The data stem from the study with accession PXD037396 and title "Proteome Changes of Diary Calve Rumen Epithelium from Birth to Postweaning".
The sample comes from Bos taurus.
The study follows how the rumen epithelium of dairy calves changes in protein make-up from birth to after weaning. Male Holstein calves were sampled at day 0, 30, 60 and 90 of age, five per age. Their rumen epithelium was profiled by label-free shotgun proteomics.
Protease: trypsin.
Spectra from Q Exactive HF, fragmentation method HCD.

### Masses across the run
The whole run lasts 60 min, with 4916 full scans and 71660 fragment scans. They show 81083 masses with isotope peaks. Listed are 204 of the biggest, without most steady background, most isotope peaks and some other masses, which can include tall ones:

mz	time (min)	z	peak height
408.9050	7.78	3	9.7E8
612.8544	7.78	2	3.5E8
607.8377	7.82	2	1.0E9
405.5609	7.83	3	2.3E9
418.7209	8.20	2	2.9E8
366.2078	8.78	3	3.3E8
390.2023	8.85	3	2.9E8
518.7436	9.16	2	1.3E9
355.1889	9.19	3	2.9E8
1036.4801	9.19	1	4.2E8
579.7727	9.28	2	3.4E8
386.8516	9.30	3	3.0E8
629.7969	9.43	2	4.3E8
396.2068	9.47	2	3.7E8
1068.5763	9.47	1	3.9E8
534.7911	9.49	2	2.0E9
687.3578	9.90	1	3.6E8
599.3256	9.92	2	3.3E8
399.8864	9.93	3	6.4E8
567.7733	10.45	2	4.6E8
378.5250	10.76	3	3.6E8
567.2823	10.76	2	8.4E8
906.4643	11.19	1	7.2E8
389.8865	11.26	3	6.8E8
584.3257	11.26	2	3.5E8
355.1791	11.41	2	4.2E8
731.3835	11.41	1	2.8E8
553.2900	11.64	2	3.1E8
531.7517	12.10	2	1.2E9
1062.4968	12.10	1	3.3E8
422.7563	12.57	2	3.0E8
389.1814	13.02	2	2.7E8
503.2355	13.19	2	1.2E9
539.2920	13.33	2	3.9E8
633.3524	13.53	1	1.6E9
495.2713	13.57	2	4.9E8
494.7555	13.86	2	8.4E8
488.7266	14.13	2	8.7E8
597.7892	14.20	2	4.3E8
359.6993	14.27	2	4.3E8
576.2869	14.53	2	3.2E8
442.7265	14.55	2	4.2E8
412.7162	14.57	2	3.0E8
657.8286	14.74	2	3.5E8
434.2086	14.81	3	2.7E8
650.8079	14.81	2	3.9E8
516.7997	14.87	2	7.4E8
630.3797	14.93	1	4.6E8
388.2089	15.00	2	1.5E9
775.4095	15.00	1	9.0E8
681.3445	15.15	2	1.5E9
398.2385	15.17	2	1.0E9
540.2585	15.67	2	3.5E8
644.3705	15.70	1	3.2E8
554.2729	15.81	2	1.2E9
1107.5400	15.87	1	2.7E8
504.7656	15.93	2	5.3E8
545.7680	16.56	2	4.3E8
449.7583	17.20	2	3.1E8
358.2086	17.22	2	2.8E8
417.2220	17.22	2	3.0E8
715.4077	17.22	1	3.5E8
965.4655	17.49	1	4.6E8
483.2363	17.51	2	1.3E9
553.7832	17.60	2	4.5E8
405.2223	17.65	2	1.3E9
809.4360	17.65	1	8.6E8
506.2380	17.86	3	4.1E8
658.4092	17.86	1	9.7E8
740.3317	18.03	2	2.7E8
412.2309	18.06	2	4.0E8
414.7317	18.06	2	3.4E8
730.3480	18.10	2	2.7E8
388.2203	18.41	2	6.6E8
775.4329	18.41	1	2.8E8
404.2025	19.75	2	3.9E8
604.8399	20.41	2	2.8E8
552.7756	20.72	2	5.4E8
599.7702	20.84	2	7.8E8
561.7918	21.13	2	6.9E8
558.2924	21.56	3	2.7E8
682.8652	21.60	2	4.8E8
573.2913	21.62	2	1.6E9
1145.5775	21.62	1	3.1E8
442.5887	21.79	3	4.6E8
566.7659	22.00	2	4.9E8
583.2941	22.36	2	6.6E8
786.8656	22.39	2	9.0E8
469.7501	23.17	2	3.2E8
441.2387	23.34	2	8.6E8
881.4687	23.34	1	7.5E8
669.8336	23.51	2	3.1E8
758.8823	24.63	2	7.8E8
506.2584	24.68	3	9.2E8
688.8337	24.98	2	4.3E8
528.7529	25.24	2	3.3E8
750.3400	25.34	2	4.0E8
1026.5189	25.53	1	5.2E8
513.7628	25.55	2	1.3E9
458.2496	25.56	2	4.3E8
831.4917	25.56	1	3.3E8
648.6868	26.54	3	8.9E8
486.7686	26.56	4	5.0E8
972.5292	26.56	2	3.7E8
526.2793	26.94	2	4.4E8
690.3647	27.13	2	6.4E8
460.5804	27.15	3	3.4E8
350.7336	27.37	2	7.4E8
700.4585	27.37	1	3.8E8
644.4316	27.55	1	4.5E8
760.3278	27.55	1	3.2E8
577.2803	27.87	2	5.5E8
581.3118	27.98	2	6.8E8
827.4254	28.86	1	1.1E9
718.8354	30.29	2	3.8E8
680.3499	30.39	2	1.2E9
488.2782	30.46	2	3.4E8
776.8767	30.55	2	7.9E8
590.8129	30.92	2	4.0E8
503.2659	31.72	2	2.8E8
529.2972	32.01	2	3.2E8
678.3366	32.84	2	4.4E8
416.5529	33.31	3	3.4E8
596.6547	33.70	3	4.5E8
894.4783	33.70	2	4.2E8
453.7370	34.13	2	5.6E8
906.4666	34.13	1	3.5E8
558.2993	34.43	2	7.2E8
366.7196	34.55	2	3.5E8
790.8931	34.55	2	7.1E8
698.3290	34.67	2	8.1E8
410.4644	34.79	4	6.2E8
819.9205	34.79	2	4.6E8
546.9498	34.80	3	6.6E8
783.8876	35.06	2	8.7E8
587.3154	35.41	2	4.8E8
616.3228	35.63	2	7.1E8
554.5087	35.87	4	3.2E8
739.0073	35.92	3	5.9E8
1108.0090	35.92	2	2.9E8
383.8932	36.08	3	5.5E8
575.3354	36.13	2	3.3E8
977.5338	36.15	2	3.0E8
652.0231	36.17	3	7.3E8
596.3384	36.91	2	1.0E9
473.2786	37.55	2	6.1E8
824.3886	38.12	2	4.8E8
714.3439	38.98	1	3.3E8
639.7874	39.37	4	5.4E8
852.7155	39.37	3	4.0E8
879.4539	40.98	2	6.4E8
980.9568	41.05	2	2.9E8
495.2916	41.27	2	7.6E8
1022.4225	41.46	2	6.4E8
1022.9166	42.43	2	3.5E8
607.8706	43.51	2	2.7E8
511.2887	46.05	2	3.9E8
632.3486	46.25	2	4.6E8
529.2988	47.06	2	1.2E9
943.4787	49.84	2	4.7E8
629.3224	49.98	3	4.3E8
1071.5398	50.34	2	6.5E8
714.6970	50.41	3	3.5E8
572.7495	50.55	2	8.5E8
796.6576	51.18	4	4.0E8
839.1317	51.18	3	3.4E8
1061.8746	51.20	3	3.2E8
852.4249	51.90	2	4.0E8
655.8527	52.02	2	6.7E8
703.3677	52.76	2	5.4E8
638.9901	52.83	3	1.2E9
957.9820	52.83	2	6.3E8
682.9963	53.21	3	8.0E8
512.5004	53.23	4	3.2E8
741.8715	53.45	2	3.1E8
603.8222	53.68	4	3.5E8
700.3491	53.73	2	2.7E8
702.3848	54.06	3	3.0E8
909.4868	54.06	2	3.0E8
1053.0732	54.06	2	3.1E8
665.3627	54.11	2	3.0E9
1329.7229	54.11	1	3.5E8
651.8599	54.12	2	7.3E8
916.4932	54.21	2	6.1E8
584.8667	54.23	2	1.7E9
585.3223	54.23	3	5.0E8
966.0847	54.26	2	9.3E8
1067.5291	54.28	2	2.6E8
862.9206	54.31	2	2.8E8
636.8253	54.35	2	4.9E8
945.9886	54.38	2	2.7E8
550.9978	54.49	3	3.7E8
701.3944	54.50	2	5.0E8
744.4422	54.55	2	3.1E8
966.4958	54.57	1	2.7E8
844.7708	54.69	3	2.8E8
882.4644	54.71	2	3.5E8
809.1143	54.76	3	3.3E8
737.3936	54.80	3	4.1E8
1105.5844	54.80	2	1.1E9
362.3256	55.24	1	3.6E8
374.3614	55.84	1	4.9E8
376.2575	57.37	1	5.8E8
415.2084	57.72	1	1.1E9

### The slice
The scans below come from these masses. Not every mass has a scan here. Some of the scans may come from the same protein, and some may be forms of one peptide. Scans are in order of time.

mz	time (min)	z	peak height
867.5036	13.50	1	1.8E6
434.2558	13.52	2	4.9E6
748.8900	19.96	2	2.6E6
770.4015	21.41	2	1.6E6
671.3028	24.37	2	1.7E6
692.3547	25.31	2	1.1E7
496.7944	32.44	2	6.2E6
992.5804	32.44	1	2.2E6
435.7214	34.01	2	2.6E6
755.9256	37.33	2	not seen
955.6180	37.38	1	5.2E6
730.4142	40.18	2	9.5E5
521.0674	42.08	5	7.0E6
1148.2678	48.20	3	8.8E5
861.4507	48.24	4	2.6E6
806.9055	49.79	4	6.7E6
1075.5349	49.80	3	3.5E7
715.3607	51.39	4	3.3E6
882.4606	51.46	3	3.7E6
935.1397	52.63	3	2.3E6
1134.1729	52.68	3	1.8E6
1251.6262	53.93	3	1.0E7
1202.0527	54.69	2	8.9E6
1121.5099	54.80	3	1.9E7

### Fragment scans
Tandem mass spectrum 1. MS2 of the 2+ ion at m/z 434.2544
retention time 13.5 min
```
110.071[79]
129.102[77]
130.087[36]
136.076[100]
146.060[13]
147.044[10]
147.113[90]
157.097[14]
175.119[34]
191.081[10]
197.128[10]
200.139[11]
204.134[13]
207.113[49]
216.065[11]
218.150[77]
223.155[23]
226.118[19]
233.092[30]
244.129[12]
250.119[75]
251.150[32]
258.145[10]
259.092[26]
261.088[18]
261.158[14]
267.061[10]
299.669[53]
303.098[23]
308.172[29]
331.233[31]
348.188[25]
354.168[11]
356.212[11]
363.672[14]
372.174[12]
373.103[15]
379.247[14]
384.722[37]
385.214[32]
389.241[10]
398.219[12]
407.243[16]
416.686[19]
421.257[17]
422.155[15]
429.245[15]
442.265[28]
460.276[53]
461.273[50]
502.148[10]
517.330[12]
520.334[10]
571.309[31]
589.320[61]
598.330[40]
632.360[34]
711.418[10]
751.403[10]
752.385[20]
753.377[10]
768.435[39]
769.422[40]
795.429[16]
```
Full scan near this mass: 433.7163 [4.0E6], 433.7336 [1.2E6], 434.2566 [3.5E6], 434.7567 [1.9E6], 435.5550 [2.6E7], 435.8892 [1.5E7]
Peak assignments: 147.113: y1 +K; 261.158: y2 +N; 348.188: y3 +S; 461.273: y4 +L; 598.330: y5 +H; 299.669: y5 2+; 711.418: y6 +L; 356.212: y6 2+; 768.435: y7 +G; 384.722: y7 2+; 157.097: b2 +VG; 407.243: b4 +LH; 130.087: y1-NH3; 244.129: y2-NH3; 751.403: y7-NH3; 129.102: a2; 379.247: a4; 308.172: internal GLH; 421.257: internal GLHL; 110.071: immonium H
Leading candidate: VGLHLSNK, 0.99
Protein: Medium-chain acyl-CoA ligase ACSF2, mitochondrial (ACSF2, Q17QJ1)

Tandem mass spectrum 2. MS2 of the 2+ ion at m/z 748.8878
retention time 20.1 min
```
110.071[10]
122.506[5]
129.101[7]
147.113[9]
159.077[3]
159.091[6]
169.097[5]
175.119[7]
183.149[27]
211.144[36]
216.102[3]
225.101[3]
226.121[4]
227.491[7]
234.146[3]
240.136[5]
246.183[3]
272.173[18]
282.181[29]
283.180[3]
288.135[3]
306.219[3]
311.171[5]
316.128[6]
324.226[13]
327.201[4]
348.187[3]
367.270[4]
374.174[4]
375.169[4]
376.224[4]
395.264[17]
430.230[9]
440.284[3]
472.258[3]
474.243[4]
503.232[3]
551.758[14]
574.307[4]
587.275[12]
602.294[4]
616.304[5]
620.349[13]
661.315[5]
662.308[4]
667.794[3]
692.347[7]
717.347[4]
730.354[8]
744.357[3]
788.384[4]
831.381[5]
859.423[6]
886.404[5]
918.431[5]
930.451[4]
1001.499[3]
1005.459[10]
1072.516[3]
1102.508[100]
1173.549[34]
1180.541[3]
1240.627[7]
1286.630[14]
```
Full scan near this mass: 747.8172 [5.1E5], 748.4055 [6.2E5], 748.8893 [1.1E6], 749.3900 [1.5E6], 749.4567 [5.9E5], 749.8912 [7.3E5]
Peak assignments: 175.119: y1 +R; 272.173: y2 +P; 616.304: y6; 744.357: y7 +Q; 918.431: y9 +SS; 1005.459: y10 +S; 503.232: y10 2+; 1102.508: y11 +P; 551.758: y11 2+; 1173.549: y12 +A; 587.275: y12 2+; 1286.630: y13 +I; 692.347: y14 2+ +P; 211.144: b2 +LP; 324.226: b3 +I; 395.264: b4 +A; 306.219: b3-H2O; 183.149: a2; 367.270: a4; 159.077: internal GT; 169.097: internal AP; 282.181: internal PIA
Leading candidate: LPIAPSSSQGGTEPR, 0.99
Protein: sn-1-specific diacylglycerol lipase ABHD11 (ABHD11, Q3SZ73)

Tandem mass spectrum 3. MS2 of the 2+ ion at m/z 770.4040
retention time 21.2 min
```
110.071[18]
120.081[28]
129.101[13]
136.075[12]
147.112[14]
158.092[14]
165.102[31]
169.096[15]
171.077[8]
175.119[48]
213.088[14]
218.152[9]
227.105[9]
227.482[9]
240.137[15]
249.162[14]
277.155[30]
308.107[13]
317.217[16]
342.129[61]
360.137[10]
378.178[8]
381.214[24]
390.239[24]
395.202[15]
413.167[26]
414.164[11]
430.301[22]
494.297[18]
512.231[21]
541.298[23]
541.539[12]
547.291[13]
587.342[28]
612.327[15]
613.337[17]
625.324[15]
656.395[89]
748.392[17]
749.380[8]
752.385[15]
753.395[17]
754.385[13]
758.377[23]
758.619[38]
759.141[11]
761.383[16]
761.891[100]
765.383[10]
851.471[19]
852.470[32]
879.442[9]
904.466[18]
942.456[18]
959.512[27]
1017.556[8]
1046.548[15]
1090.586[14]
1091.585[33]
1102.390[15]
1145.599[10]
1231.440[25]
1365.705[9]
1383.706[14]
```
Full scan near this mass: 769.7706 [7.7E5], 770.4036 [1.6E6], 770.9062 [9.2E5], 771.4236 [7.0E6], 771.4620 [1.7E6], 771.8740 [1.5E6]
Peak assignments: 175.119: y1 +R; 395.202: y3 +YG; 1383.706: y11; 613.337: b5; 904.466: b7 +YQ; 1017.556: b8 +L; 1145.599: b9 +Q; 1365.705: b11 +YG; 158.092: y1-NH3; 378.178: y3-NH3; 761.891: p-NH3 2+; 136.075: immonium Y
Leading candidate: RINQTYQLQYGR, 0.99
Protein: Annexin A4 (ANXA4, P13214)

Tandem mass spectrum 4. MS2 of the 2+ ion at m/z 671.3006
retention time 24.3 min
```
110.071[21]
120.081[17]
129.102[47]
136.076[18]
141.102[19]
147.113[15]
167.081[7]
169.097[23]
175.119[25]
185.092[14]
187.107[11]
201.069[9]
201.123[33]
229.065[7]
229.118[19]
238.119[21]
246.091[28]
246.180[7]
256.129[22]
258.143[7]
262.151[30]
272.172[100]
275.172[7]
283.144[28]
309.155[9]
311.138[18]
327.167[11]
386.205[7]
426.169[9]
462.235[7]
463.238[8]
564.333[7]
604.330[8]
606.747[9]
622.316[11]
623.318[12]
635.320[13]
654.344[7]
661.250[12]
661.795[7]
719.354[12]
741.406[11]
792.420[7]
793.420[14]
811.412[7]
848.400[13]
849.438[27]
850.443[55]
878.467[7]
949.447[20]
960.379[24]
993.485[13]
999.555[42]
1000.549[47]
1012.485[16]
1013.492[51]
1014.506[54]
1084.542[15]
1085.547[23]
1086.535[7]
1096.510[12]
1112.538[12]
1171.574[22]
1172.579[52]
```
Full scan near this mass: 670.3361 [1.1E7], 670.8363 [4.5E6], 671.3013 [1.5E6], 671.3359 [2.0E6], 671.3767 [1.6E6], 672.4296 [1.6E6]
Peak assignments: 147.113: y1 +K; 275.172: y2 +Q; 604.330: y5 +TVE; 719.354: y6 +D; 848.400: y7 +E; 949.447: y8 +T; 1096.510: y9 +F; 246.091: b2 +MN; 129.102: y1-H2O; 258.143: y2-NH3; 386.205: y3-H2O; 229.065: b2-NH3; 120.081: immonium F
Leading candidate: MNFTEDTVEQK, 0.90
Protein: Medium-chain acyl-CoA ligase ACSF2, mitochondrial (ACSF2, Q17QJ1)

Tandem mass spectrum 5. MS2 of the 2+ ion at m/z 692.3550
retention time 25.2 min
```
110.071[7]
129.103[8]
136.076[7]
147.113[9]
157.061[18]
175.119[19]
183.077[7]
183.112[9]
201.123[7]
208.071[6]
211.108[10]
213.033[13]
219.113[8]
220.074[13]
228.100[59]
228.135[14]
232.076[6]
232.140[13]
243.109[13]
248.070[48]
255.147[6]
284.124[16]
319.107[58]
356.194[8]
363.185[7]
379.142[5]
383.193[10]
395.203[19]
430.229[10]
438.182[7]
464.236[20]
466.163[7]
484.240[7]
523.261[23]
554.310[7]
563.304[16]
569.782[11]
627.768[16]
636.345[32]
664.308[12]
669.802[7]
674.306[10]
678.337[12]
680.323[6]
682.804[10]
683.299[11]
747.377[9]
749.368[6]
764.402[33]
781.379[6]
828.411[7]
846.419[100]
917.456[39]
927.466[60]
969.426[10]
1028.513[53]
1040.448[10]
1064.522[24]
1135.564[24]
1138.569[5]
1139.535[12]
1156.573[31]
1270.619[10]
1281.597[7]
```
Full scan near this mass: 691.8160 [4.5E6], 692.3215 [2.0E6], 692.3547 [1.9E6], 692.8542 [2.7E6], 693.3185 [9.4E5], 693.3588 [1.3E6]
Peak assignments: 175.119: y1 +R; 232.140: y2 +G; 395.203: y3 +Y; 523.261: y4 +Q; 636.345: y5 +L; 764.402: y6 +Q; 927.466: y7 +Y; 464.236: y7 2+; 1028.513: y8 +T; 1156.573: y9 +Q; 1270.619: y10 +N; 228.135: b2 +IN; 356.194: b3 +Q; 747.377: y6-NH3; 1138.569: y9-H2O; 1139.535: y9-NH3; 569.782: y9-H2O 2+; 211.108: b2-NH3; 136.076: immonium Y
Leading candidate: INQTYQLQYGR, 0.99
Protein: Annexin A4 (ANXA4, P13214)

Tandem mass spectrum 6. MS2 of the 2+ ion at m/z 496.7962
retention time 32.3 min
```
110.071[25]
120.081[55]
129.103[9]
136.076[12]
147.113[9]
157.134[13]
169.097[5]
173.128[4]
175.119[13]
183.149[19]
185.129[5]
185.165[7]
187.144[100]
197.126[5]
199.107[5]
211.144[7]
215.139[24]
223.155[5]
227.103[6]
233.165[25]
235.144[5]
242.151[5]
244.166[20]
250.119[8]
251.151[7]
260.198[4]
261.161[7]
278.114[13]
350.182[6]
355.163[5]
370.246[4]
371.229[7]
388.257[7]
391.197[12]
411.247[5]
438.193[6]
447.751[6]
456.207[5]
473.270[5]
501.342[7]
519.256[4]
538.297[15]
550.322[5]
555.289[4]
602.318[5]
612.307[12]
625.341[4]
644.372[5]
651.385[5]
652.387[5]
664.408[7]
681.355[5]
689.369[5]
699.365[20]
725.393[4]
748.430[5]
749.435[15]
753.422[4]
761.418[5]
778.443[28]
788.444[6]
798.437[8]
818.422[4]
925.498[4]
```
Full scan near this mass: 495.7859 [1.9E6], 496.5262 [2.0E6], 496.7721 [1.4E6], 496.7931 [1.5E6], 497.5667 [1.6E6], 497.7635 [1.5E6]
Peak assignments: 147.113: y1 +K; 260.198: y2 +L; 388.257: y3 +Q; 501.342: y4 +I; 664.408: y5 +Y; 778.443: y6 +N; 215.139: b2 +TI; 129.103: y1-H2O; 370.246: y3-H2O; 371.229: y3-NH3; 761.418: y6-NH3; 197.126: b2-H2O; 187.144: a2; 391.197: internal INY; 519.256: internal NYIQ; 136.076: immonium Y
Leading candidate: TINYIQLK, 0.90
Protein: Twinfilin actin binding protein 2 (TWF2, A0AAA9RYK0)

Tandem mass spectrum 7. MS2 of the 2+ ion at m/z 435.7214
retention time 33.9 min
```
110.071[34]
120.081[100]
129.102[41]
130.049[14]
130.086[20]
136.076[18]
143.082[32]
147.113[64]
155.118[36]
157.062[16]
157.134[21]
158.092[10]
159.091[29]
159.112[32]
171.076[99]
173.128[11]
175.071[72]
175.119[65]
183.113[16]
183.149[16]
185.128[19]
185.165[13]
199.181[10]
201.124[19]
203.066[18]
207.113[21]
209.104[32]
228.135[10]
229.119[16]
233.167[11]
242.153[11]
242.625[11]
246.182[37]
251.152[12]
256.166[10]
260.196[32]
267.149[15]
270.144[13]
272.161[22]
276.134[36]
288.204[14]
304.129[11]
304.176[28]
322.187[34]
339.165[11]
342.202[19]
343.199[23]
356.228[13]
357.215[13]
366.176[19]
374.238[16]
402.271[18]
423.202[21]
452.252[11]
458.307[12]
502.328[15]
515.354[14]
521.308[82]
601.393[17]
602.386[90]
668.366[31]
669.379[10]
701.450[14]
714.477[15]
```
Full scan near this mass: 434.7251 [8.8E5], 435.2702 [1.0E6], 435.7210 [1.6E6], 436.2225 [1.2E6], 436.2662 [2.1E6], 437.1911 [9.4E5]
Peak assignments: 147.113: y1 +K; 246.182: y2 +V; 374.238: y3 +Q; 521.308: y4 +F; 203.066: b2 +DS; 129.102: y1-H2O; 130.086: y1-NH3; 356.228: y3-H2O; 357.215: y3-NH3; 175.071: a2; 423.202: internal FFQ; 120.081: immonium F
Leading candidate: DSFFQVK, 0.99
Protein: Delta(3,5)-Delta(2,4)-dienoyl-CoA isomerase, mitochondrial (ECH1, A0A3Q1LZE5)

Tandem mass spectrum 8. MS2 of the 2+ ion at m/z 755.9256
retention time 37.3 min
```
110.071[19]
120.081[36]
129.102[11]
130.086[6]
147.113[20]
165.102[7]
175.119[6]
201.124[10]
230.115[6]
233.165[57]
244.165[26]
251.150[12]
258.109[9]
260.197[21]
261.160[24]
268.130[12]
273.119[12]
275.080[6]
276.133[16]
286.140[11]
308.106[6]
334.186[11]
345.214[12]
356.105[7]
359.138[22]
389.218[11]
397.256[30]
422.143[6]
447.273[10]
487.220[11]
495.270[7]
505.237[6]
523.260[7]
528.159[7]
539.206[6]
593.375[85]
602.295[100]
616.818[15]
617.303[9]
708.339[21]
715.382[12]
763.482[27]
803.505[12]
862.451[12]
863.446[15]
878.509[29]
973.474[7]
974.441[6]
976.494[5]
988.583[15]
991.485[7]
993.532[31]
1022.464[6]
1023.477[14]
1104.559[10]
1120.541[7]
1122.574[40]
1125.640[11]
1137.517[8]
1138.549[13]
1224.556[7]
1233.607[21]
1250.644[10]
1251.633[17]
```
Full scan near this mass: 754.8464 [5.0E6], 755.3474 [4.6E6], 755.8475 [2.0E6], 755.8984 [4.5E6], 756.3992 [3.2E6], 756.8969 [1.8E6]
Peak assignments: 147.113: y1 +K; 260.197: y2 +L; 803.505: y7; 988.583: y9 +GQ; 1125.640: y10 +H; 273.119: b3 +TGN; 523.260: b5 +LH; 708.339: b7 +GQ; 991.485: b10 +PVS; 1138.549: b11 +F; 1251.633: b12 +L; 129.102: y1-H2O; 130.086: y1-NH3; 973.474: b10-H2O; 1120.541: b11-H2O; 495.270: a5; 110.071: immonium H; 120.081: immonium F
Leading candidate: TGNLHGQPVSFLLK, 0.99
Protein: Arginase-1 (ARG1, Q2KJ64)

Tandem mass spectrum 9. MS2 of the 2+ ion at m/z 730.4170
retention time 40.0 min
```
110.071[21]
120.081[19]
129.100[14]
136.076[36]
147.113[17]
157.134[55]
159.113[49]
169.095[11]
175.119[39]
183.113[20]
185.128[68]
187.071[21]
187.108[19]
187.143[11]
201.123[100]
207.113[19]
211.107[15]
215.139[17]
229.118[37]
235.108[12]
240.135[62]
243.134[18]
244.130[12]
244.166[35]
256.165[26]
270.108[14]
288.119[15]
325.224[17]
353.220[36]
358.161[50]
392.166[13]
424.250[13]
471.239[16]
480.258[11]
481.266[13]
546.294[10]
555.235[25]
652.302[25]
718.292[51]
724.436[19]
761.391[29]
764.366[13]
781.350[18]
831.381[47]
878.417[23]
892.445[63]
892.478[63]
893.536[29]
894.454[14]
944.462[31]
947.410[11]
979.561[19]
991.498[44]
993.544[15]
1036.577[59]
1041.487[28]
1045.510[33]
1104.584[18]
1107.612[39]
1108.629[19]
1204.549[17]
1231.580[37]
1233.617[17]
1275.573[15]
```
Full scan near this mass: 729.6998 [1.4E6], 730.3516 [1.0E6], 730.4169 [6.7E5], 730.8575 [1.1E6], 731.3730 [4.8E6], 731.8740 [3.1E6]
Peak assignments: 175.119: y1 +R; 724.436: y6; 979.561: y9 +SPA; 1036.577: y10 +G; 1107.612: y11 +A; 240.135: b3 +[Delta:H(2)C(2)]-GGV; 353.220: b4 +I; 424.250: b5 +A; 325.224: a4
Leading candidate: [Delta:H(2)C(2)]-GGVIAGSPAPPELIR, 0.35
Protein: Medium-chain acyl-CoA ligase ACSF2, mitochondrial (ACSF2, Q17QJ1), if the peptide is right

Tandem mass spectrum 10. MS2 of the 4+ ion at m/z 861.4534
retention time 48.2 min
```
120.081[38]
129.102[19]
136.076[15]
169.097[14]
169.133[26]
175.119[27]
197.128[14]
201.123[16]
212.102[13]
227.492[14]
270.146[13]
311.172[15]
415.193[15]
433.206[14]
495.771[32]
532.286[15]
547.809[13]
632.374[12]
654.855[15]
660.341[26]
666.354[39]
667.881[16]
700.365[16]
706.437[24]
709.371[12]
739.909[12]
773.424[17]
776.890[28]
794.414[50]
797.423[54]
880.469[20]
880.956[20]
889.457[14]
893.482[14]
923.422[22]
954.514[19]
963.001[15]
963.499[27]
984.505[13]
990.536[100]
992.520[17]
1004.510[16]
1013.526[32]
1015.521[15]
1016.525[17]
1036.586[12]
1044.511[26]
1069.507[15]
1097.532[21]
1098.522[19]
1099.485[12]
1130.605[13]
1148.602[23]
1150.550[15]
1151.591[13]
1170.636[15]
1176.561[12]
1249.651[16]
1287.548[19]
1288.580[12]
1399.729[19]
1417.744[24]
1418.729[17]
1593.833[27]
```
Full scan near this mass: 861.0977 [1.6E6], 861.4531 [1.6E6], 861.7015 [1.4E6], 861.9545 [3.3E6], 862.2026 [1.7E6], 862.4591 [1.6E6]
Peak assignments: 175.119: y1 +R; 666.354: y6; 794.414: y7 +Q; 893.482: y8 +V; 990.536: y9 +P; 495.771: y9 2+; 1148.602: y11 +GT; 1249.651: y12 +T; 1417.744: y14 +PA; 709.371: y14 2+; 547.809: b9 2+; 654.855: b11 2+ +VD; 739.909: b13 2+ +GL; 1593.833: b14 +D; 797.423: b14 2+; 889.457: b16 2+ +PS; 963.001: b17 2+ +F; 1013.526: b18 2+ +T; 1130.605: y11-H2O; 1399.729: y14-H2O; 700.365: y14-H2O 2+; 880.469: b16-H2O 2+; 880.956: b16-NH3 2+; 1004.510: b18-H2O 2+; 169.097: internal PA; 169.133: internal PV-CO; 197.128: internal PV; 201.123: internal LS; 270.146: internal TPA; 433.206: internal PSFT; 120.081: immonium F; 136.076: immonium Y; 963.499: b17 2+ M+1
Leading candidate: KRPIHLSFDVDGLDPSFTPATGTPVQGGLTYR, 0.90
Protein: Arginase-1 (ARG1, Q2KJ64)

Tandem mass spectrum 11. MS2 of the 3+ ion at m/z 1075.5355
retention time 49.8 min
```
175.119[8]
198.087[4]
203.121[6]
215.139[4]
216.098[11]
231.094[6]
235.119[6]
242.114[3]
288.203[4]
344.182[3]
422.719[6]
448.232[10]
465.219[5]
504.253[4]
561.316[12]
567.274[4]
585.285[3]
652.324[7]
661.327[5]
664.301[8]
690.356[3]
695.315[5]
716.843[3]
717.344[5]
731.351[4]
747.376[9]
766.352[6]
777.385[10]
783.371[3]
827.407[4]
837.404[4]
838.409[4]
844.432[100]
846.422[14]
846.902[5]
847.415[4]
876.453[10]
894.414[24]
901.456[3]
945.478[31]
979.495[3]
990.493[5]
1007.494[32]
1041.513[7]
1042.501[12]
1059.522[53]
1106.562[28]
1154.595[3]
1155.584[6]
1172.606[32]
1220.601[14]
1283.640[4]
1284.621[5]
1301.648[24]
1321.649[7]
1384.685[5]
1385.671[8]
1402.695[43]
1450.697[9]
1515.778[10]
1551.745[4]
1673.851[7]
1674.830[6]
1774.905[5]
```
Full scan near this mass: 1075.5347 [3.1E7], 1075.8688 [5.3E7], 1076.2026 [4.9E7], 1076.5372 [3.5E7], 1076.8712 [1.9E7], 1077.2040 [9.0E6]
Peak assignments: 175.119: y1 +R; 288.203: y2 +I; 448.232: y3 +C[Carbamidomethyl]; 561.316: y4 +L; 690.356: y5 +E; 747.376: y6 +G; 844.432: y7 +P; 422.719: y7 2+; 945.478: y8 +T; 1059.522: y9 +N; 1172.606: y10 +L; 1301.648: y11 +E; 1402.695: y12 +T; 1515.778: y13 +L; 1673.851: y15 +GT; 1774.905: y16 +T; 695.315: b6; 766.352: b7 +A; 894.414: b8 +Q; 1007.494: b9 +I; 504.253: b9 2+; 1106.562: b10 +V; 1220.601: b11 +N; 1321.649: b12 +T; 661.327: b12 2+; 1450.697: b13 +E; 1551.745: b14 +T; 827.407: y7-NH3; 1041.513: y9-H2O; 1042.501: y9-NH3; 1154.595: y10-H2O; 1155.584: y10-NH3; 1283.640: y11-H2O; 1284.621: y11-NH3; 1384.685: y12-H2O; 1385.671: y12-NH3; 652.324: b12-H2O 2+; 716.843: b13-H2O 2+; 717.344: b13-NH3 2+; 846.902: b16-NH3 2+; 203.121: a2; 979.495: a9; 198.087: internal NT-H2O; 215.139: internal TL; 216.098: internal NT; 235.119: internal PH; 344.182: internal LTE; 664.301: internal PHTEAQ
Leading candidate: VMPHTEAQIVNTETGTLTELNTPGELC[Carbamidomethyl]IR, 0.99
Protein: Medium-chain acyl-CoA ligase ACSF2, mitochondrial (ACSF2, Q17QJ1)

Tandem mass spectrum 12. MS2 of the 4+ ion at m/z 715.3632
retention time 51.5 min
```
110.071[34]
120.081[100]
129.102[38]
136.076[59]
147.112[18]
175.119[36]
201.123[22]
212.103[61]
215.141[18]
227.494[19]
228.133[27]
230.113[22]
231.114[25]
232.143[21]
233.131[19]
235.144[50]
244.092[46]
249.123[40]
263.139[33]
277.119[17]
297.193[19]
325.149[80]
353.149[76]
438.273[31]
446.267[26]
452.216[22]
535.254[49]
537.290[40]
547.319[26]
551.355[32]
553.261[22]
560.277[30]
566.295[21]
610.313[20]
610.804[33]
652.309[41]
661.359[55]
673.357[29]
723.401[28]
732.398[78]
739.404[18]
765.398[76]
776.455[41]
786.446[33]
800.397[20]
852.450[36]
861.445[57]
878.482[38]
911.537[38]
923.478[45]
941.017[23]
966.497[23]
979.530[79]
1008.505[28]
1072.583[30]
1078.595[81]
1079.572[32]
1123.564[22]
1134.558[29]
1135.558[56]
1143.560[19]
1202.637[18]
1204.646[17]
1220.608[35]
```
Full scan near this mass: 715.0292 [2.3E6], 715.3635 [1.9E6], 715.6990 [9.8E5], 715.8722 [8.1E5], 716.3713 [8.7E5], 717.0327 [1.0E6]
Peak assignments: 147.112: y1 +K; 566.295: y5; 800.397: y7 +SF; 861.445: y24 3+; 277.119: b2 +EF; 129.102: y1-H2O; 249.123: a2; 110.071: immonium H; 120.081: immonium F; 136.076: immonium Y
Leading candidate: EFGGGHIKDELFGTVKDDLSFAGYQK, 0.50
Protein: Twinfilin actin binding protein 2 (TWF2, A0AAA9RYK0), if the peptide is right

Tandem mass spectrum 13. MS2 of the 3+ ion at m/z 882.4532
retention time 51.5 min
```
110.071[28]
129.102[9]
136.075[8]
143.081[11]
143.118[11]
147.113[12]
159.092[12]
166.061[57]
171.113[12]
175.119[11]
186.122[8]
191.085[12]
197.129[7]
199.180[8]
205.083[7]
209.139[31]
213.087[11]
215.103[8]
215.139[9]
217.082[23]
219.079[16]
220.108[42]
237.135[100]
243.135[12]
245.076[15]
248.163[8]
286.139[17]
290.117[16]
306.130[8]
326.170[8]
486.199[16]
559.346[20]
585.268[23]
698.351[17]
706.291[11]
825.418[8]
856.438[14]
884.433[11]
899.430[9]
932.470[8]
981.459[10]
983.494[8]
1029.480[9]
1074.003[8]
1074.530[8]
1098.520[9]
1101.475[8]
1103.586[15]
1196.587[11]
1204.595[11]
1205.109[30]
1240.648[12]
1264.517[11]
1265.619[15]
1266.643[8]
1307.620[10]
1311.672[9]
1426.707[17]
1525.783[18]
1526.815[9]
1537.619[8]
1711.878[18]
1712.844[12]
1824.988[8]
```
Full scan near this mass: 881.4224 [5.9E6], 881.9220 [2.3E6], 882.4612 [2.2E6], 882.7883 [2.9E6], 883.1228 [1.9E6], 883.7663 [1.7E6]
Peak assignments: 147.113: y1 +K; 248.163: y2 +T; 559.346: y5 +PLT; 1103.586: y10; 1240.648: y11 +H; 1311.672: y12 +A; 1426.707: y13 +D; 1525.783: y14 +V; 1711.878: y15 +W; 856.438: y15 2+; 1205.109: y21 2+; 237.135: b2 +VH; 129.102: y1-H2O; 1196.587: y21-NH3 2+; 209.139: a2; 286.139: internal VDA; 326.170: internal PDL; 486.199: internal PDLC[Carbamidomethyl]; 585.268: internal PDLC[Carbamidomethyl]V; 698.351: internal PDLC[Carbamidomethyl]VI; 110.071: immonium H; 159.092: immonium W
Leading candidate: VHPDLC[Carbamidomethyl]VIWVDAHTDINTPLTTK, 0.90
Protein: Arginase-1 (ARG1, Q2KJ64)

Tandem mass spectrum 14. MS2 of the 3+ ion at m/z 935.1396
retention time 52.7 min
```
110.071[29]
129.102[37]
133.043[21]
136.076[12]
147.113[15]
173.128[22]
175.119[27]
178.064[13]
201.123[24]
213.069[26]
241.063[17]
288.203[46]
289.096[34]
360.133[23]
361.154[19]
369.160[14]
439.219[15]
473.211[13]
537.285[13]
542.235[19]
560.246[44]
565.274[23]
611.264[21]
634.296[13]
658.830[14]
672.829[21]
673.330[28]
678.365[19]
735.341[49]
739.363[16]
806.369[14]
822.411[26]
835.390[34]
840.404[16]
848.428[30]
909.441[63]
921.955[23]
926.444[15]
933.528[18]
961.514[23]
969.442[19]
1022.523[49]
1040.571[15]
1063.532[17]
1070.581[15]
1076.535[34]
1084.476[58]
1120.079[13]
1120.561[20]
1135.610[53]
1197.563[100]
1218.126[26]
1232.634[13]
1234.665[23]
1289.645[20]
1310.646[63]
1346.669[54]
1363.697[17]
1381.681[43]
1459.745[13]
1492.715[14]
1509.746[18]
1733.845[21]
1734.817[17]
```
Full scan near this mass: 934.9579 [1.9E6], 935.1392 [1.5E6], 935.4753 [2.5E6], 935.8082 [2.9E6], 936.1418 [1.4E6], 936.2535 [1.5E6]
Peak assignments: 175.119: y1 +R; 288.203: y2 +I; 634.296: y5 +AC[Carbamidomethyl]D; 735.341: y6 +T; 848.428: y7 +I; 961.514: y8 +L; 1076.535: y9 +D; 1232.634: y11 +GV; 1289.645: y12 +G; 1346.669: y13 +G; 1459.745: y14 +I; 1733.845: y17 +GGC[Carbamidomethyl]; 1063.532: y21 2+; 1120.079: y22 2+ +I; 1218.126: y24 2+ +PV; 241.063: b2 +C[Pyro-carbamidomethyl]P; 369.160: b3 +K; 565.274: b5 +PV; 678.365: b6 +I; 933.528: b9 +AAI; 1070.581: b10 +H; 672.829: b13 2+ +GGC[Carbamidomethyl]; 921.955: b19 2+; 213.069: a2; 537.285: a5; 110.071: immonium H; 133.043: immonium C(cam); 673.330: b13 2+ M+1
Leading candidate: C[Pyro-carbamidomethyl]PKPVIAAIHGGC[Carbamidomethyl]IGGGVDLITAC[Carbamidomethyl]DIR, 0.75
Protein: Delta(3,5)-Delta(2,4)-dienoyl-CoA isomerase, mitochondrial (ECH1, A0A3Q1LZE5), if the peptide is right

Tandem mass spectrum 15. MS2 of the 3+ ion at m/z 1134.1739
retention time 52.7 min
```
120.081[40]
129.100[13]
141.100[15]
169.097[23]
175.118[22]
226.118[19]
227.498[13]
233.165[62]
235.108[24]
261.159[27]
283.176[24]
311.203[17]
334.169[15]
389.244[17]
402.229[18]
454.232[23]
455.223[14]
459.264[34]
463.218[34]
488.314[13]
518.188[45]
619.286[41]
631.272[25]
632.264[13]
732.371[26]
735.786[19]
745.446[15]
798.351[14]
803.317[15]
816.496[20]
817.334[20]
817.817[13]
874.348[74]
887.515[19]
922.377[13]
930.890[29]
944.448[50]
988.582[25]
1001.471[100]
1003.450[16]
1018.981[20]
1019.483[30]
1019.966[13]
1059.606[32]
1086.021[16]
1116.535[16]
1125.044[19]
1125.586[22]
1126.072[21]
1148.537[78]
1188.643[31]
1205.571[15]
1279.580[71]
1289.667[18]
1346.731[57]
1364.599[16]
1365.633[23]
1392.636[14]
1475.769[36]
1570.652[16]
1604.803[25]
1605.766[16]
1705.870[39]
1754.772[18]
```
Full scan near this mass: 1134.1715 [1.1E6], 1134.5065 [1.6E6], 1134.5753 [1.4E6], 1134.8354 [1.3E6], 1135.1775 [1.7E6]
Peak assignments: 402.229: y4; 619.286: y6 +C[Carbamidomethyl]G; 732.371: y7 +I; 944.448: y9 +PD; 1001.471: y10 +G; 1148.537: y11 +F; 1279.580: y12 +M; 261.159: b2 +LF; 233.165: a2; 226.118: internal PAG; 454.232: internal PAGLD; 120.081: immonium F
Leading candidate: LFPAGLDQTDM[Oxidation]HGDSEYNIMFGPDIC[Carbamidomethyl]GPGTK picked at isotope +1, 0.75 / LFPAGLDQTDM[Oxidation]HGDSEYN[Deamidated]IMFGPDIC[Carbamidomethyl]GPGTK, 0.05
Protein: Calreticulin (CALR, P52193)

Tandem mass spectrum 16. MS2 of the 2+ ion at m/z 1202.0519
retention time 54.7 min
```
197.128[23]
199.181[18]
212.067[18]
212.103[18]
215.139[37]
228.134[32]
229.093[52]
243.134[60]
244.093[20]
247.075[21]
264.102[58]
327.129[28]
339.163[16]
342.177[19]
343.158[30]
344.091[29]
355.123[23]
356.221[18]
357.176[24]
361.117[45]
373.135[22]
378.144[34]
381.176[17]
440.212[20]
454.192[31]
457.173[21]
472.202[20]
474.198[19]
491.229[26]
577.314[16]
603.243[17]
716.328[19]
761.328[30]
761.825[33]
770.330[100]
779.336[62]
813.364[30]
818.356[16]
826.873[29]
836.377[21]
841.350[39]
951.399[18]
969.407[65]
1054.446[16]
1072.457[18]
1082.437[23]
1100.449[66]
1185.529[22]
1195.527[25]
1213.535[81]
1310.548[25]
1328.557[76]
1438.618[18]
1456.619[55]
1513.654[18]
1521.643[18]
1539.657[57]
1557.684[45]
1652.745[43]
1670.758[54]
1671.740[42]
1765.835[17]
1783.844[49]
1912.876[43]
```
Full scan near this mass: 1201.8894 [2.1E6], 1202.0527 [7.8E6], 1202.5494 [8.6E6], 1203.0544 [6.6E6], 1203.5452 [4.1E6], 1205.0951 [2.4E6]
Peak assignments: 264.102: y2 +NM; 378.144: y3 +N; 491.229: y4 +L; 373.135: b3 +EEN; 841.350: b7; 969.407: b8 +Q; 1100.449: b9 +M; 1213.535: b10 +L; 1328.557: b11 +D; 1456.619: b12 +Q; 779.336: b13 2+ +T; 1670.758: b14 +L; 1783.844: b15 +L; 1912.876: b16 +E; 247.075: y2-NH3; 361.117: y3-NH3; 474.198: y4-NH3; 603.243: y5-NH3; 716.328: y6-NH3; 355.123: b3-H2O; 951.399: b8-H2O; 1082.437: b9-H2O; 1195.527: b10-H2O; 1310.548: b11-H2O; 1438.618: b12-H2O; 1539.657: b13-H2O; 770.330: b13-H2O 2+; 1652.745: b14-H2O; 826.873: b14-H2O 2+; 1765.835: b15-H2O; 1072.457: a9; 197.128: internal TL-H2O; 215.139: internal TL; 228.134: internal NL; 229.093: internal NN; 243.134: internal LE; 244.093: internal EN; 339.163: internal ENL-H2O; 342.177: internal LNN; 356.221: internal LLE; 357.176: internal ENL
Leading candidate: EENLSMHQMLDQTLLELNNM, 0.99
Protein: Tropomyosin alpha-4 chain (TPM1, A0AAF6ZFK7)

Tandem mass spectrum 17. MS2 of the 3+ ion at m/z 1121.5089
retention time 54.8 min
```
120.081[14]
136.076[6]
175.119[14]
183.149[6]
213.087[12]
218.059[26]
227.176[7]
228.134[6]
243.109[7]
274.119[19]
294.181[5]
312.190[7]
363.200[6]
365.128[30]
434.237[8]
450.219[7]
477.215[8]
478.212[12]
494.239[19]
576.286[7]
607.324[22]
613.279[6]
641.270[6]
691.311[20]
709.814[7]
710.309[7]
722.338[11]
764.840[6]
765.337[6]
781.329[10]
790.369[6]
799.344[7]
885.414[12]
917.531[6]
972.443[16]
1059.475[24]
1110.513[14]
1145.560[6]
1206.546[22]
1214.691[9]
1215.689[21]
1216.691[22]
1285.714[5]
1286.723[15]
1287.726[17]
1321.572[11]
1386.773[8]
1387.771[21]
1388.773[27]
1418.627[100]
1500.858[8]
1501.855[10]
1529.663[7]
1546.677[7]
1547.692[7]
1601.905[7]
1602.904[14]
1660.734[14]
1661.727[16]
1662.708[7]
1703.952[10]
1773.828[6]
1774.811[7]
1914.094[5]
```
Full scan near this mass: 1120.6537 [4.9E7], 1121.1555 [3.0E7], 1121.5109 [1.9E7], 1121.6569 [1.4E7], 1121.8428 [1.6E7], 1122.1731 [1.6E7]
Peak assignments: 175.119: y1 +R; 494.239: y4 +STM; 607.324: y5 +I; 885.414: y7 +YD; 972.443: y8 +S; 1059.475: y9 +S; 1206.546: y10 +F; 1321.572: y11 +D; 1418.627: y12 +P; 709.814: y12 2+; 1546.677: y13 +Q; 1660.734: y14 +N; 1773.828: y15 +L; 218.059: b2 +GC[Carbamidomethyl]; 365.128: b3 +F; 478.212: b4 +L; 641.270: b5 +Y; 799.344: b7 +GT; 477.215: y4-NH3; 1529.663: y13-NH3; 764.840: y13-H2O 2+; 765.337: y13-NH3 2+; 781.329: b7-H2O; 450.219: a4; 613.279: a5; 213.087: internal PD; 228.134: internal LN; 243.109: internal NQ; 576.286: internal PTMFV; 691.311: internal PTMFVD; 120.081: immonium F; 136.076: immonium Y; 710.309: y12 2+ M+1; 1547.692: y13 M+1; 1661.727: y14 M+1
Leading candidate: GC[Carbamidomethyl]FLYGTPTMFVDVLNQPDFSSYDISTMR picked at isotope +1, 0.70 / GC[Carbamidomethyl]FLYGTPTMFVDVLN[Deamidated]QPDFSSYDISTMR, 0.15
Protein: Medium-chain acyl-CoA ligase ACSF2, mitochondrial (ACSF2, Q17QJ1)

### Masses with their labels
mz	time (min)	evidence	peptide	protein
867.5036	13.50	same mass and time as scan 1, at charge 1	VGLHLSNK	ACSF2
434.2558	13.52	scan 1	VGLHLSNK	ACSF2
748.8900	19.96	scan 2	LPIAPSSSQGGTEPR	ABHD11
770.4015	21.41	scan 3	RINQTYQLQYGR	ANXA4
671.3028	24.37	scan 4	MNFTEDTVEQK	ACSF2
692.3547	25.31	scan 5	INQTYQLQYGR	ANXA4
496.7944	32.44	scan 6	TINYIQLK	TWF2
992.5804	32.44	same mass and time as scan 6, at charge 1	TINYIQLK	TWF2
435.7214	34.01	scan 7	DSFFQVK	ECH1
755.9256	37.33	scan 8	TGNLHGQPVSFLLK	ARG1
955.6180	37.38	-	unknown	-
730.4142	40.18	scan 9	[Delta:H(2)C(2)]-GGVIAGSPAPPELIR (only a guess)	ACSF2, if the peptide is right
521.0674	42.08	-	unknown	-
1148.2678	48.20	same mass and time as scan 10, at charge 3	KRPIHLSFDVDGLDPSFTPATGTPVQGGLTYR	ARG1
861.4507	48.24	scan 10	KRPIHLSFDVDGLDPSFTPATGTPVQGGLTYR	ARG1
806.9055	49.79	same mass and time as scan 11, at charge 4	VMPHTEAQIVNTETGTLTELNTPGELC[Carbamidomethyl]IR	ACSF2
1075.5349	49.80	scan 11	VMPHTEAQIVNTETGTLTELNTPGELC[Carbamidomethyl]IR	ACSF2
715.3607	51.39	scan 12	EFGGGHIKDELFGTVKDDLSFAGYQK (only a guess)	TWF2, if the peptide is right
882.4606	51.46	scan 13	VHPDLC[Carbamidomethyl]VIWVDAHTDINTPLTTK	ARG1
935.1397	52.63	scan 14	C[Pyro-carbamidomethyl]PKPVIAAIHGGC[Carbamidomethyl]IGGGVDLITAC[Carbamidomethyl]DIR (uncertain)	ECH1, if the peptide is right
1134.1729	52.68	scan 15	LFPAGLDQTDM[Oxidation]HGDSEYNIMFGPDIC[Carbamidomethyl]GPGTK picked at isotope +1 (uncertain)	CALR
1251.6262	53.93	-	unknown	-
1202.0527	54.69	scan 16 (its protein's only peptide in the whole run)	EENLSMHQMLDQTLLELNNM	TPM1 (rests on one peptide)
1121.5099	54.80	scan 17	GC[Carbamidomethyl]FLYGTPTMFVDVLNQPDFSSYDISTMR picked at isotope +1 (modification uncertain)	ACSF2

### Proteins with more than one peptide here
- Scans 1, 4, 11 and 17: 4 peptides of Medium-chain acyl-CoA ligase ACSF2, mitochondrial (ACSF2, Q17QJ1). These scans cover residues 65-72, 350-378, 419-429 and 436-464 of its 615 residues. Scan 9 may belong here too.
- Scans 3 and 5: 2 peptides of Annexin A4 (ANXA4, P13214). These scans cover residues 123-134 of its 319 residues.
- Scans 8, 10 and 13: 3 peptides of Arginase-1 (ARG1, Q2KJ64). These scans cover residues 114-150 and 224-255 of its 322 residues.